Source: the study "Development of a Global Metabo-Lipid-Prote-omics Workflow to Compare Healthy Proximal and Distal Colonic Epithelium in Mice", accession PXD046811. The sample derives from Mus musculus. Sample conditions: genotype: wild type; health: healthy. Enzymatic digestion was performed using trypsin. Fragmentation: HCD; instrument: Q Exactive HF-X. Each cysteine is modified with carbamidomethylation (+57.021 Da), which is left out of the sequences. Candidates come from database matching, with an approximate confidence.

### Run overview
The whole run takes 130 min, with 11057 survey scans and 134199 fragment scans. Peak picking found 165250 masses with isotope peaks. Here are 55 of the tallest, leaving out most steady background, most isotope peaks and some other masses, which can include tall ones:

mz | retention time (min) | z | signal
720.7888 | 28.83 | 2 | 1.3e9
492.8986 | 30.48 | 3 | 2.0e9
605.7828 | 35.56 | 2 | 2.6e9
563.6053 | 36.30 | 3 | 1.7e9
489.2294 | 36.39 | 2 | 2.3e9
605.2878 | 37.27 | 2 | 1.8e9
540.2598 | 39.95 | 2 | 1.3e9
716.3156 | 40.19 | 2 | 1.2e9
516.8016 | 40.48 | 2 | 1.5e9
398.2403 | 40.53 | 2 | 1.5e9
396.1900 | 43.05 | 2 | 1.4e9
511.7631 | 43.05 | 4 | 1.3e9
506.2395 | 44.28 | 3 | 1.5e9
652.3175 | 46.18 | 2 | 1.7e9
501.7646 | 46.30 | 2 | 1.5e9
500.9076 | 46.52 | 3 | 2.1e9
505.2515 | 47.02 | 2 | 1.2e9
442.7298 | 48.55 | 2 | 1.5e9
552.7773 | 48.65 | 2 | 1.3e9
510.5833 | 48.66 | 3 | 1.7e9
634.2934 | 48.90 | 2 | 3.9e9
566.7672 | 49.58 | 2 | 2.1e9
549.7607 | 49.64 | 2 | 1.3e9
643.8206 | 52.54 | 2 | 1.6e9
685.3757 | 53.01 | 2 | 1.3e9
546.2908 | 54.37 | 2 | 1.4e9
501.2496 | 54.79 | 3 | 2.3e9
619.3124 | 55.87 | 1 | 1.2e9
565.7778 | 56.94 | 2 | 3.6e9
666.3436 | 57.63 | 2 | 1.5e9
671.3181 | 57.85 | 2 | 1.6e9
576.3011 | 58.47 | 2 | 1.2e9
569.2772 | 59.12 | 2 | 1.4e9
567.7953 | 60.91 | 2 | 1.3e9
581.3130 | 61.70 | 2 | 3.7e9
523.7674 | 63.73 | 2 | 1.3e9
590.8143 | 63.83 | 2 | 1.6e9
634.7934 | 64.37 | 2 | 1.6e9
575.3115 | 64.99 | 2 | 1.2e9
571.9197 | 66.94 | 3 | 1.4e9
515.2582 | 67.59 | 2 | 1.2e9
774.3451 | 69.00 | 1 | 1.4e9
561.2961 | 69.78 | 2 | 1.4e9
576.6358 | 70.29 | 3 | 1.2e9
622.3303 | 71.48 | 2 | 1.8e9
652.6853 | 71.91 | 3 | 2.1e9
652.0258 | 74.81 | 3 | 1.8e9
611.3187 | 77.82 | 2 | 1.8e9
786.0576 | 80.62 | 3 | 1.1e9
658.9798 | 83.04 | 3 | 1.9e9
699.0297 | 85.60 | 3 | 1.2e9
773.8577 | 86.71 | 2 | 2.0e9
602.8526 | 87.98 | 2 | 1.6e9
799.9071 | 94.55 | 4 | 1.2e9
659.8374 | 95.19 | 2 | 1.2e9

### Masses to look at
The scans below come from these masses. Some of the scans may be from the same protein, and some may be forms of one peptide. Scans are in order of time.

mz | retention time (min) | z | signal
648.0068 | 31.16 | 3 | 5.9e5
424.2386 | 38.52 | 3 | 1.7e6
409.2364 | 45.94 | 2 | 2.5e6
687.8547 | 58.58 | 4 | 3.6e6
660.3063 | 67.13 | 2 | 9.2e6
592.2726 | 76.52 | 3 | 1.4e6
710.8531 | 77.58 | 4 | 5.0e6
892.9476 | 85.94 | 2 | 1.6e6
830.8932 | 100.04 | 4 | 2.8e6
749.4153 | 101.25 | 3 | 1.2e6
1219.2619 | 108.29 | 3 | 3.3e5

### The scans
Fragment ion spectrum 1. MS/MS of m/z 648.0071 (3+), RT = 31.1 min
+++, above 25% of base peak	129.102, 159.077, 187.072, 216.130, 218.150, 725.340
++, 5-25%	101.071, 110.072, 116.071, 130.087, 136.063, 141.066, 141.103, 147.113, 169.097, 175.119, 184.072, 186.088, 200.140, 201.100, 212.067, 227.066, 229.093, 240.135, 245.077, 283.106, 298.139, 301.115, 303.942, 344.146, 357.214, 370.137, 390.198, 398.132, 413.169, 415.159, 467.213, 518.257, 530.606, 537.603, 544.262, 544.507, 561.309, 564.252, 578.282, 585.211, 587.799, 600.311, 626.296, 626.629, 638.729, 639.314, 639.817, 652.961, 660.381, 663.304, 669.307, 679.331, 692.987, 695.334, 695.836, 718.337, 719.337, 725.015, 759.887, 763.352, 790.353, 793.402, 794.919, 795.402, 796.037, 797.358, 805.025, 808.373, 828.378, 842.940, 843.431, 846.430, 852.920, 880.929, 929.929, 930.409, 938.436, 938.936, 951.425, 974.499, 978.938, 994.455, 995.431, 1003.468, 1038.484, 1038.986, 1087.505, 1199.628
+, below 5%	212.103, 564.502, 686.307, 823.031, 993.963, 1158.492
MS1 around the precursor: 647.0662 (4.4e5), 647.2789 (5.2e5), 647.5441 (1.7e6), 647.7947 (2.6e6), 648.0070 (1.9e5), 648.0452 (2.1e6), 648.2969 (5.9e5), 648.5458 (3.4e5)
Ion assignments:
ion	m/z
y1	175.119
y5	561.309
y6	660.381
y9	974.499
y11(2+)	600.311
y15(2+)	793.402
y16(2+)	842.940
b3	357.214
b2-H2O	240.135
imm(Q)	101.071
Match: EKVASVEPQGQEVSGNKR, 0.90
From: Myomegalin (Pde4dip, Q80YT7)

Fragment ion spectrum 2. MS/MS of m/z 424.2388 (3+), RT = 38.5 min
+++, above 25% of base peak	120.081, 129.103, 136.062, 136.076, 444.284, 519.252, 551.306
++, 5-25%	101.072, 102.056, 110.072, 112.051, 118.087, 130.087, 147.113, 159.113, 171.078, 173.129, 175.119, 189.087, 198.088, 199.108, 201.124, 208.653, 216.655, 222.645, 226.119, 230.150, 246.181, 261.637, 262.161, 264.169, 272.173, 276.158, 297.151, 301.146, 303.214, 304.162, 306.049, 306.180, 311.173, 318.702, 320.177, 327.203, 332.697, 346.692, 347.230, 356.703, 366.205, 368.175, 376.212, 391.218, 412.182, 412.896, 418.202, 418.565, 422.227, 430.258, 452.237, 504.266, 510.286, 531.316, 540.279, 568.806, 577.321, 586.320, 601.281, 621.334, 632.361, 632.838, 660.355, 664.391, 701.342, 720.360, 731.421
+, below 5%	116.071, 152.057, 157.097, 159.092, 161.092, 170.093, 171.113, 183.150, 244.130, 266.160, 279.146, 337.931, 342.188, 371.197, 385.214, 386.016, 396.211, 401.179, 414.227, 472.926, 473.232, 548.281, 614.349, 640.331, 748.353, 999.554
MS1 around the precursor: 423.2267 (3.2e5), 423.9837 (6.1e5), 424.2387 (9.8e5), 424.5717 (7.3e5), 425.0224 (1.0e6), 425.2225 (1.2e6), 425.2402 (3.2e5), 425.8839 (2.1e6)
Ion assignments:
ion	m/z
y1	118.087
y2	246.181
y3	347.230
y4	444.284
y4(2+)	222.645
y5	531.316
y5(2+)	266.160
y6	632.361
y7	731.421
y8(2+)	430.258
b2	198.088
b3	297.151
b4	412.182
b5	540.279
b6(2+)	320.177
b11(2+)	577.321
y6-H2O	614.349
b3-H2O	279.146
b5-H2O(2+)	261.637
b6-H2O	621.334
b6-H2O(2+)	311.173
b10-H2O(2+)	504.266
b11-NH3(2+)	568.806
a1	101.072
a2	170.093
prec-NH3(3+)	418.565
int. PTK	327.203
Match: QS(-h2o)VDKVTSPTKV, 0.60; QSVD(-h2o)KVTSPTKV, 0.25; another sequence or form, 0.15
Too few site-determining ions to place the modification firmly.
From: Caldesmon 1 (Cald1, E9QA15)

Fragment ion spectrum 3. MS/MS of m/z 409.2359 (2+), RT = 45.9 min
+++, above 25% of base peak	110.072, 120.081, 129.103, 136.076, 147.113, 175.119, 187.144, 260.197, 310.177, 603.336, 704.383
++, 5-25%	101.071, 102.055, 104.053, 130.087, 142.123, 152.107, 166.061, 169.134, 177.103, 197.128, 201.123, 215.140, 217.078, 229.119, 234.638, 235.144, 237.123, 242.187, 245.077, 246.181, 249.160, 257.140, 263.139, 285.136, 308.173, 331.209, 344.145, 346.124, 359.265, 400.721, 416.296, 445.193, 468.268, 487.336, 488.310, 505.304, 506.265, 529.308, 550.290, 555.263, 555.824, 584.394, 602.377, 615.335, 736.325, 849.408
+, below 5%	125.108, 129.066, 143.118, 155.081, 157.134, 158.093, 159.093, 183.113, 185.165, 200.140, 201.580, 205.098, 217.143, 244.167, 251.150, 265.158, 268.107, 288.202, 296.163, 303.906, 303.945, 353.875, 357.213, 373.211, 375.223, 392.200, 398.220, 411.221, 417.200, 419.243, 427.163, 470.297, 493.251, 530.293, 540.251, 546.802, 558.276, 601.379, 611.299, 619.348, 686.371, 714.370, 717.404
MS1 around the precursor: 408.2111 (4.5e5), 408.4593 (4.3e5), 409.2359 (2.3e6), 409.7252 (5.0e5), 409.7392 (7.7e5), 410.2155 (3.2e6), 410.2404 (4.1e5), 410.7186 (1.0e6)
Ion assignments:
ion	m/z
y1	147.113
y2	260.197
y3	359.265
y4	488.310
y5	603.336
y6	704.383
b2	215.140
b5	558.276
y1-H2O	129.103
y1-NH3	130.087
y2-H2O	242.187
y4-H2O	470.297
y6-H2O	686.371
b2-H2O	197.128
a2	187.144
prec-NH3(2+)	400.721
int. DEV	344.145
int. TDE	346.124
int. TDEV	445.193
imm(E)	102.055
Match: ITDEVLK, 0.98
From: B-cell lymphoma/leukemia 10 (Bcl10, Q9Z0H7)

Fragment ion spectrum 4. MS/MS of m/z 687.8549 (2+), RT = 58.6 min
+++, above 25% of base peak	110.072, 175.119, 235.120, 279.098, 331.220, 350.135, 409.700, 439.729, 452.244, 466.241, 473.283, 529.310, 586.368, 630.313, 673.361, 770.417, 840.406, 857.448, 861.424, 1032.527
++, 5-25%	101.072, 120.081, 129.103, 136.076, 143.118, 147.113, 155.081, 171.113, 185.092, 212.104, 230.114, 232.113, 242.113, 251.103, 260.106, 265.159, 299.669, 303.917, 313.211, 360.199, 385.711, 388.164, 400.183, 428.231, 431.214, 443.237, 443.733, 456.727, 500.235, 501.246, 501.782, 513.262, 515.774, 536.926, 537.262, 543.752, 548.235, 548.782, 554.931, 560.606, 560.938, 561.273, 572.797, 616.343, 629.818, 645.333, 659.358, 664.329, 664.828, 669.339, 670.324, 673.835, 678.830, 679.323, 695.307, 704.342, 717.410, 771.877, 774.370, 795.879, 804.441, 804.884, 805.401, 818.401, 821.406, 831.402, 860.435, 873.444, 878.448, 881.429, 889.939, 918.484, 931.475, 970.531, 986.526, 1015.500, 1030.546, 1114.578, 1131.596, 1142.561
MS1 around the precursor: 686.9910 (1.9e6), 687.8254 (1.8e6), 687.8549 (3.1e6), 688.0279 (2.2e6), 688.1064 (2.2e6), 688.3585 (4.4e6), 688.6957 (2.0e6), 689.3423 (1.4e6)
Ion assignments:
ion	m/z
y1	175.119
y6	645.333
y7	774.370
y8	873.444
y9	986.526
y10	1114.578
b2	260.106
b3	388.164
b4	501.246
y10-H2O(2+)	548.782
a2	232.113
prec-NH3(2+)	678.830
imm(Q)	101.072
Match: CVQLVEAAAQER at M+1, 0.45; another sequence or form, 0.55
From: Myomegalin (Pde4dip, Q80YT7), if the peptide is right

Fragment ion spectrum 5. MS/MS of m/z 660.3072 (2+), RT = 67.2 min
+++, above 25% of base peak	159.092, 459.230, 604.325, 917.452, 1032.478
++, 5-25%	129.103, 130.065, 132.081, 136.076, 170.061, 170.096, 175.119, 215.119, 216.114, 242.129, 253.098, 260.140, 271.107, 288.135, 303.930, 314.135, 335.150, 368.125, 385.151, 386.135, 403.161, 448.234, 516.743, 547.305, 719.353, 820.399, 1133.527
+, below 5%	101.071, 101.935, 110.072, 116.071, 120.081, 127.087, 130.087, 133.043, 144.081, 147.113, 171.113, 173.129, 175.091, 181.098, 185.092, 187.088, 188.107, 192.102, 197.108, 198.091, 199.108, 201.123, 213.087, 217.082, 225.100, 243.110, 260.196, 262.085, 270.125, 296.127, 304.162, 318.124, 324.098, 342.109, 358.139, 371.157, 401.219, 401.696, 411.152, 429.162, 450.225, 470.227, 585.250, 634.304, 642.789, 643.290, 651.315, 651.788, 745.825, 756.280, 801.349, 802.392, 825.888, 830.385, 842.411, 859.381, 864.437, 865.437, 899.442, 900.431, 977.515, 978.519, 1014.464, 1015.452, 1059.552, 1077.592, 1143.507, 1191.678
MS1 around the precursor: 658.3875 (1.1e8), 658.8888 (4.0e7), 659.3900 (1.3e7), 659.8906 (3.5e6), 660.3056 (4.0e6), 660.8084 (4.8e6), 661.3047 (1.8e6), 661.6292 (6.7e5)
Ion assignments:
ion	m/z
y1	175.119
y2	335.150
y3	448.234
y4	547.305
y5	604.325
y6	719.353
y7	820.399
y8	917.452
y8(2+)	459.230
y9	1032.478
y9(2+)	516.743
y10	1133.527
b2	288.135
b3	403.161
y2-NH3	318.124
y7-H2O	802.392
y7-H2O(2+)	401.696
y8-H2O	899.442
y8-NH3	900.431
y8-H2O(2+)	450.225
y9-H2O	1014.464
y9-NH3	1015.452
b2-H2O	270.125
b3-H2O	385.151
a2	260.140
prec-NH3(2+)	651.788
int. PT-CO	171.113
int. PT-H2O	181.098
int. DP-CO	185.092
int. PT	199.108
int. DP	213.087
int. TD	217.082
int. TDP-H2O	296.127
int. TDP	314.135
int. PTDG	371.157
int. DPTD	429.162
int. PTDGV	470.227
imm(C(cam))	133.043
imm(W)	159.092
Match: WTDPTDGVICR, 0.99
From: Sushi domain-containing protein 2 (Susd2, Q9DBX3)

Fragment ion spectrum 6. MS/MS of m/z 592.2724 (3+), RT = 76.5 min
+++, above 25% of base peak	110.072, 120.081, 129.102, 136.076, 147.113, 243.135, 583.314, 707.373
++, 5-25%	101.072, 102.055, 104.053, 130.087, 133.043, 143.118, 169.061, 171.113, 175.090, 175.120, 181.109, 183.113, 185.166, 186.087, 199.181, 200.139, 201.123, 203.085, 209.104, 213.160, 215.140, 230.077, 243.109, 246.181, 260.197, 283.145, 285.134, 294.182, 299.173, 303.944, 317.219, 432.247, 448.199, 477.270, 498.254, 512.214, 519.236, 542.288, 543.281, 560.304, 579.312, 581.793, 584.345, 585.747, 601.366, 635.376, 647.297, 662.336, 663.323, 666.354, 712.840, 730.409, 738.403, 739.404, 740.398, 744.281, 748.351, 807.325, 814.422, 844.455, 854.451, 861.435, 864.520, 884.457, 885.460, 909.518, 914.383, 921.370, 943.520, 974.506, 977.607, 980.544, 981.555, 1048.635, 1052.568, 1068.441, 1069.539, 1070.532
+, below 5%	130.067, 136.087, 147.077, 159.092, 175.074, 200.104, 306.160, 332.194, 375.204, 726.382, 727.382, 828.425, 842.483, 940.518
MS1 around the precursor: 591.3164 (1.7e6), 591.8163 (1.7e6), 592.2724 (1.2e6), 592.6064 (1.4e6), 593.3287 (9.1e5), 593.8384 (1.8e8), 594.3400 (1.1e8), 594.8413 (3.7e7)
Ion assignments:
ion	m/z
y1	147.113
y2	260.197
y3	317.219
y4	432.247
y5	560.304
y6	707.373
y7	854.451
b3	448.199
b4	519.236
b5	647.297
b6	807.325
b7	921.370
b8	1068.441
y1-H2O	129.102
y1-NH3	130.087
y5-NH3	543.281
a2	283.145
imm(Q)	101.072
imm(H)	110.072
imm(F)	120.081
imm(C(cam))	133.043
imm(Y)	136.076
Match: YFHAQCNFFQDGLK, 0.99
From: Arf-GAP with SH3 domain, ANK repeat and PH domain-containing protein 2 (Asap2, Q7SIG6)
Probably co-isolated: IGQGTFGEVFK, 2+, precursor 591.81. Ions: b2 171.113, y2 294.182, b3 299.173, y5 579.312, y6 726.382, y8 884.457, y10 1069.539

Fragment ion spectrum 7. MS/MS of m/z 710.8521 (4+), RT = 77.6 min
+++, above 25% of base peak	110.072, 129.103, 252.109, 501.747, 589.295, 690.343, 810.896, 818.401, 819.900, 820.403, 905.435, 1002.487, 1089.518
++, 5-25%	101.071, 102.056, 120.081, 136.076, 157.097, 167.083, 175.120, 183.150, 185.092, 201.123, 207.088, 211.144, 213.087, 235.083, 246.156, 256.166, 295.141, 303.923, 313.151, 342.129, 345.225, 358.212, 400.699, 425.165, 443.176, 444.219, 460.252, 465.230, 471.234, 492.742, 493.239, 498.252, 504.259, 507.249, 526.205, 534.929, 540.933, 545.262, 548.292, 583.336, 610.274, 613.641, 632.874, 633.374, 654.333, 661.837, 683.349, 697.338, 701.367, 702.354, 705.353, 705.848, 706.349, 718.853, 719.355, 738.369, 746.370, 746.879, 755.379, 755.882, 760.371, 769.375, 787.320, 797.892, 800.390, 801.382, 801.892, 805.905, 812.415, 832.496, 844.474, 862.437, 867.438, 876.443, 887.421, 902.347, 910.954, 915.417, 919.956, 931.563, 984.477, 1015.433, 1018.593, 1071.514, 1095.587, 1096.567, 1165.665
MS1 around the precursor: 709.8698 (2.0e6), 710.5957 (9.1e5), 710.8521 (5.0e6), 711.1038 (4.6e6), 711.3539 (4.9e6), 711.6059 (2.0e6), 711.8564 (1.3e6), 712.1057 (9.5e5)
Ion assignments:
ion	m/z
y1	175.120
y2	246.156
y3	345.225
y4	460.252
y5	589.295
y6	690.343
y7	818.401
y8	905.435
y9	1002.487
y9(2+)	501.747
y10	1089.518
y10(2+)	545.262
b2	252.109
b5	610.274
b6	738.369
b9(2+)	548.292
b11(2+)	654.333
b12(2+)	718.853
b13(2+)	769.375
b14(2+)	819.900
b15(2+)	876.443
b16(2+)	919.956
b16(3+)	613.641
y7-H2O	800.390
y7-NH3	801.382
y7-H2O(2+)	400.699
y8-H2O	887.421
y8-H2O(2+)	444.219
y9-H2O	984.477
y9-H2O(2+)	492.742
y9-NH3(2+)	493.239
y10-H2O	1071.514
b2-NH3	235.083
b13-H2O(2+)	760.371
b14-H2O(2+)	810.896
b15-H2O(2+)	867.438
b16-H2O(2+)	910.954
prec-H2O(4+)	706.349
int. SP-H2O	167.083
int. PL-CO	183.150
int. SP	185.092
int. LS	201.123
int. PL	211.144
int. PD	213.087
int. PSQ-H2O	295.141
int. PSQ	313.151
int. PDE	342.129
int. PLF	358.212
int. PDET	443.176
imm(Q)	101.071
imm(E)	102.056
imm(H)	110.072
imm(F)	120.081
b12(2+) M+1	719.355
b14(2+) M+1	820.403
Match: HNPNFKPLFPDETTLSPSQTEDVAR, 0.99
From: Sushi domain-containing protein 2 (Susd2, Q9DBX3)
Probably co-isolated: GVVFSVTTVDLKR, 2+, precursor 710.91. Ions: b2 157.097, b3 256.166, y8 931.563, y9 1018.593, y10 1165.665

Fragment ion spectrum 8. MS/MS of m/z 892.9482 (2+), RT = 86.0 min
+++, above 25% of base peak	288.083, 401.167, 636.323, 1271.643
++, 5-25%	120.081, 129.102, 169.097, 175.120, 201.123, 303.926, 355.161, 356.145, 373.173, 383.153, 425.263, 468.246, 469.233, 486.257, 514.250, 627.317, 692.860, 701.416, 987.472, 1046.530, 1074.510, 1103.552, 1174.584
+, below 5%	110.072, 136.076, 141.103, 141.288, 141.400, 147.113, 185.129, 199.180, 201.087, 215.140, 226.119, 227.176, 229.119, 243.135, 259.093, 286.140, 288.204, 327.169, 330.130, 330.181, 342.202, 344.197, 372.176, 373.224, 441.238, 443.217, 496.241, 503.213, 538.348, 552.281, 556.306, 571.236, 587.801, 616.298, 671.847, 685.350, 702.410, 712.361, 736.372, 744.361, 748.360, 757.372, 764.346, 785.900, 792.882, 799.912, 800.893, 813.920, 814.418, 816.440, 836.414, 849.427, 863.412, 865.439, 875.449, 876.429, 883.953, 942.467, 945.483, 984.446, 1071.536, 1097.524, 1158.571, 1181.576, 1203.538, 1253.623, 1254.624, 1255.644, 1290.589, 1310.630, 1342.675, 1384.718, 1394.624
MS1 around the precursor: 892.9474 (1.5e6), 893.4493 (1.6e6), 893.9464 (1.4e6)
Ion assignments:
ion	m/z
y1	175.120
y2	288.204
y3	425.263
y4	538.348
y5	701.416
y6	816.440
y7	945.483
y8	1046.530
y9	1103.552
y9(2+)	552.281
y10	1174.584
y10(2+)	587.801
y11	1271.643
y11(2+)	636.323
y12	1384.718
y12(2+)	692.860
b3	288.083
b4	401.167
b5	514.250
y11-H2O	1253.623
y11-NH3	1254.624
y11-H2O(2+)	627.317
b4-H2O	383.153
b5-H2O	496.241
a4	373.173
a5	486.257
int. PA-CO	141.103
int. PA	169.097
int. LL-CO	199.180
int. DL-CO	201.123
int. PAG	226.119
int. LL	227.176
int. DL	229.119
int. PAGT	327.169
int. DLL	342.202
int. PAGTED	571.236
imm(H)	110.072
imm(Y)	136.076
Match: GDDLLPAGTEDYIHIR, 0.99
From: Eukaryotic translation initiation factor 1 (Eif1, P48024) (or a close relative)

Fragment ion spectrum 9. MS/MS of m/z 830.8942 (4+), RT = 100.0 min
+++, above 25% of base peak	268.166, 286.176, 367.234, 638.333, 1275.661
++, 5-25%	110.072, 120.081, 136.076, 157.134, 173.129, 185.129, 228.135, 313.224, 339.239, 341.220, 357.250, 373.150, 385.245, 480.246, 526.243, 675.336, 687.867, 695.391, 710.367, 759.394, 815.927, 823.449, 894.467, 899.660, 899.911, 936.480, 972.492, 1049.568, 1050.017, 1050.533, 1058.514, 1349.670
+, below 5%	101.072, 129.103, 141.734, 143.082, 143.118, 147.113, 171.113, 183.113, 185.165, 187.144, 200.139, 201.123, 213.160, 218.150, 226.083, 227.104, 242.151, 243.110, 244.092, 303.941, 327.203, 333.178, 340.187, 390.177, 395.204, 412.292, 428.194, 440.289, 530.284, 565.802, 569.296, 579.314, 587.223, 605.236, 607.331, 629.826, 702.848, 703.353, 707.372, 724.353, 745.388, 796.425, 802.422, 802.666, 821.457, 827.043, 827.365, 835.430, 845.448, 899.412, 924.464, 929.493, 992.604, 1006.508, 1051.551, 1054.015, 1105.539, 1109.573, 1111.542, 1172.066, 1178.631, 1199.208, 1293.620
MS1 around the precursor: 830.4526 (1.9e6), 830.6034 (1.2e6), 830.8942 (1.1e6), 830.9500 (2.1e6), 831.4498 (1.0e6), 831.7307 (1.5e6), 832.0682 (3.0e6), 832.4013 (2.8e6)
Ion assignments:
ion	m/z
y3	395.204
y4	526.243
y6	710.367
y7	823.449
y10	1109.573
y18(2+)	1006.508
y19(2+)	1050.017
y24(2+)	1349.670
b2	243.110
b3	390.177
y20-NH3(2+)	1105.539
b2-NH3	226.083
b3-NH3	373.150
b5-NH3	605.236
a1	101.072
imm(H)	110.072
imm(F)	120.081
imm(Y)	136.076
Match: QNFMTIDQDQSGTVEHHELSQAIALMGYR at M+1, 0.90
From: Grancalcin (Gca, Q8VC88)

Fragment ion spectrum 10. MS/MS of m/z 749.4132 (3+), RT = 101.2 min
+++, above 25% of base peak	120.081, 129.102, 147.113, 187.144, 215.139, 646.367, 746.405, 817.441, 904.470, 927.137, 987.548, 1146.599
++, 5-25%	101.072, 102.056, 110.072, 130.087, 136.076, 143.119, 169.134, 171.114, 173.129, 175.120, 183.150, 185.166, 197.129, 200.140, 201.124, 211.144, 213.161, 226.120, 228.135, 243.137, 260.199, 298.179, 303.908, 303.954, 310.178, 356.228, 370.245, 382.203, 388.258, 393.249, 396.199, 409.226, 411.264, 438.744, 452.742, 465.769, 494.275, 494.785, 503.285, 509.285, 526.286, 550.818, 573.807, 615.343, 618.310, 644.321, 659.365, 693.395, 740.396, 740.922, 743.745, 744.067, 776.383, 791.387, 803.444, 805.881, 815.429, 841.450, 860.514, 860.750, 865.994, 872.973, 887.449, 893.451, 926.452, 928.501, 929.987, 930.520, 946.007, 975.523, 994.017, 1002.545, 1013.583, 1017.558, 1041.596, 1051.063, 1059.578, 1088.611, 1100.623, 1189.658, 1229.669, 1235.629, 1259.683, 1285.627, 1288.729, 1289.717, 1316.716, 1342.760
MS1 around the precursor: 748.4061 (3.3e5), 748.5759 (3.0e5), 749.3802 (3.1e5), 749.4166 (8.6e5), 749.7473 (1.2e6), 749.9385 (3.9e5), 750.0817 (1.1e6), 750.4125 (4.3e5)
Ion assignments:
ion	m/z
y1	147.113
y2	260.199
y3	388.258
y4	503.285
y5	618.310
y6	746.405
y7	817.441
y7(2+)	409.226
y8	930.520
y8(2+)	465.769
y9	987.548
y9(2+)	494.275
y10	1100.623
y10(2+)	550.818
y11	1229.669
y11(2+)	615.343
y12	1342.760
y15(2+)	865.994
y16(2+)	946.007
y17(2+)	1002.545
y18(2+)	1059.578
b3	356.228
b5	644.321
b6	791.387
b6(2+)	396.199
b7	904.470
b7(2+)	452.742
b8	1017.558
b8(2+)	509.285
b9	1146.599
b9(2+)	573.807
b10	1259.683
b11	1316.716
b16(2+)	929.987
b17(2+)	994.017
y1-H2O	129.102
y1-NH3	130.087
y3-H2O	370.245
y4-H2O(2+)	243.137
y18-NH3(2+)	1051.063
b2-NH3	226.120
b7-NH3	887.449
prec-NH3(3+)	743.745
int. IG-CO	143.119
int. IG	171.114
int. AK	200.140
int. NI	228.135
imm(Q)	101.072
imm(E)	102.056
imm(F)	120.081
Match: KNICQFLIEIGLAKDDQLK, 0.99
From: Eukaryotic translation initiation factor 1 (Eif1, P48024)

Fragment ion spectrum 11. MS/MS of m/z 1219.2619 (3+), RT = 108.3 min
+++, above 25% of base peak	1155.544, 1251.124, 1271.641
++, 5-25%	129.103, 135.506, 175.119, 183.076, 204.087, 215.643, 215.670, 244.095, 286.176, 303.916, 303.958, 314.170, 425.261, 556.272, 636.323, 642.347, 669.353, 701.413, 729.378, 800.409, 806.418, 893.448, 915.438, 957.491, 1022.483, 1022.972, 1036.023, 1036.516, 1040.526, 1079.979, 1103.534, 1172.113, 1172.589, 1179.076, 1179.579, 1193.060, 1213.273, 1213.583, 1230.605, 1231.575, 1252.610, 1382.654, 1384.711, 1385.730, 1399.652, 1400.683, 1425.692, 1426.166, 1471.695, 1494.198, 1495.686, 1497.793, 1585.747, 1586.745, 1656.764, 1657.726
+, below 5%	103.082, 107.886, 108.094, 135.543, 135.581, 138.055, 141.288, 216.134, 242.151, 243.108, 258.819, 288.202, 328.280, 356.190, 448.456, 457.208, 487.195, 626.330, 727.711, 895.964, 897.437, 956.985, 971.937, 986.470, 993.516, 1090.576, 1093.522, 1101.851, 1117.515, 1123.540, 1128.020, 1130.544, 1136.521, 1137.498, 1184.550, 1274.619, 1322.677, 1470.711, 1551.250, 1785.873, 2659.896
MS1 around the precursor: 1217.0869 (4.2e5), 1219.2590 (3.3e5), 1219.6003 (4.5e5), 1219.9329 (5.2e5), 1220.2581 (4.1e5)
Against scan 8, the neutral mass is about 1870.88 Da heavier. The peaks in common include that scan's y1, y2, y3, y5, y9, y11, y11(2+) and y12.
Ion assignments:
ion	m/z
y1	175.119
y2	288.202
y3	425.261
y5	701.413
y9	1103.534
y11	1271.641
y11(2+)	636.323
y12	1384.711
y13	1497.793
y17(2+)	956.985
y19(2+)	1036.023
y20(2+)	1093.522
y23(2+)	1251.124
y26(2+)	1425.692
y27(2+)	1494.198
b3	314.170
b5	556.272
b6	669.353
b7	806.418
b8	893.448
b9	1040.526
b10	1155.544
b11	1252.610
b12	1399.652
b13	1470.711
b14	1585.747
b15	1656.764
b19(2+)	1022.483
b20(2+)	1079.979
b21(2+)	1136.521
b22(2+)	1193.060
b2-H2O	183.076
b12-NH3	1382.654
b21-NH3(2+)	1128.020
b22-NH3(2+)	1184.550
a3	286.176
prec-H2O(3+)	1213.273
prec-NH3(3+)	1213.583
int. SK	216.134
int. IQ	242.151
int. QN	243.108
int. IQN	356.190
int. HSFD	487.195
y17(2+) M+1	957.491
y19(2+) M+1	1036.516
b14 M+1	1586.745
Match: (ac)-SAIQNLHSFDPFADASKGDDLLPAGTEDYIHIR, 0.99
From: Eukaryotic translation initiation factor 1 (Eif1, P48024)

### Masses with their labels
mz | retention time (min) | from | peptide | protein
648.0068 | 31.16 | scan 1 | EKVASVEPQGQEVSGNKR | Pde4dip
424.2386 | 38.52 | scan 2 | QS(-h2o)VDKVTSPTKV (site uncertain) | Cald1
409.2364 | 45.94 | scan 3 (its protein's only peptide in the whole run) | ITDEVLK | Bcl10 (rests on one peptide)
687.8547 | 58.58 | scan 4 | CVQLVEAAAQER at M+1 (only a guess) | Pde4dip, if the peptide is right
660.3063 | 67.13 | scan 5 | WTDPTDGVICR | Susd2
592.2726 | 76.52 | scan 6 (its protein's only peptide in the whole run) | YFHAQCNFFQDGLK | Asap2 (rests on one peptide)
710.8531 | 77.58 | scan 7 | HNPNFKPLFPDETTLSPSQTEDVAR | Susd2
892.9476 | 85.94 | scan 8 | GDDLLPAGTEDYIHIR | Eif1 (or a close relative)
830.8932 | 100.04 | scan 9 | QNFMTIDQDQSGTVEHHELSQAIALMGYR at M+1 | Gca
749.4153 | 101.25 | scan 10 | KNICQFLIEIGLAKDDQLK | Eif1
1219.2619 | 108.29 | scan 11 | (ac)-SAIQNLHSFDPFADASKGDDLLPAGTEDYIHIR | Eif1

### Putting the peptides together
- Scans 5 and 7: 2 peptides of Sushi domain-containing protein 2 (Susd2, Q9DBX3). These scans cover residues 83-93 and 654-678 of its 820 residues.
- Scans 8, 10 and 11: 3 peptides of Eukaryotic translation initiation factor 1 (Eif1, P48024). These scans cover residues 2-34 and 91-109 of its 113 residues. 1 of the peptides could also come from a close relative.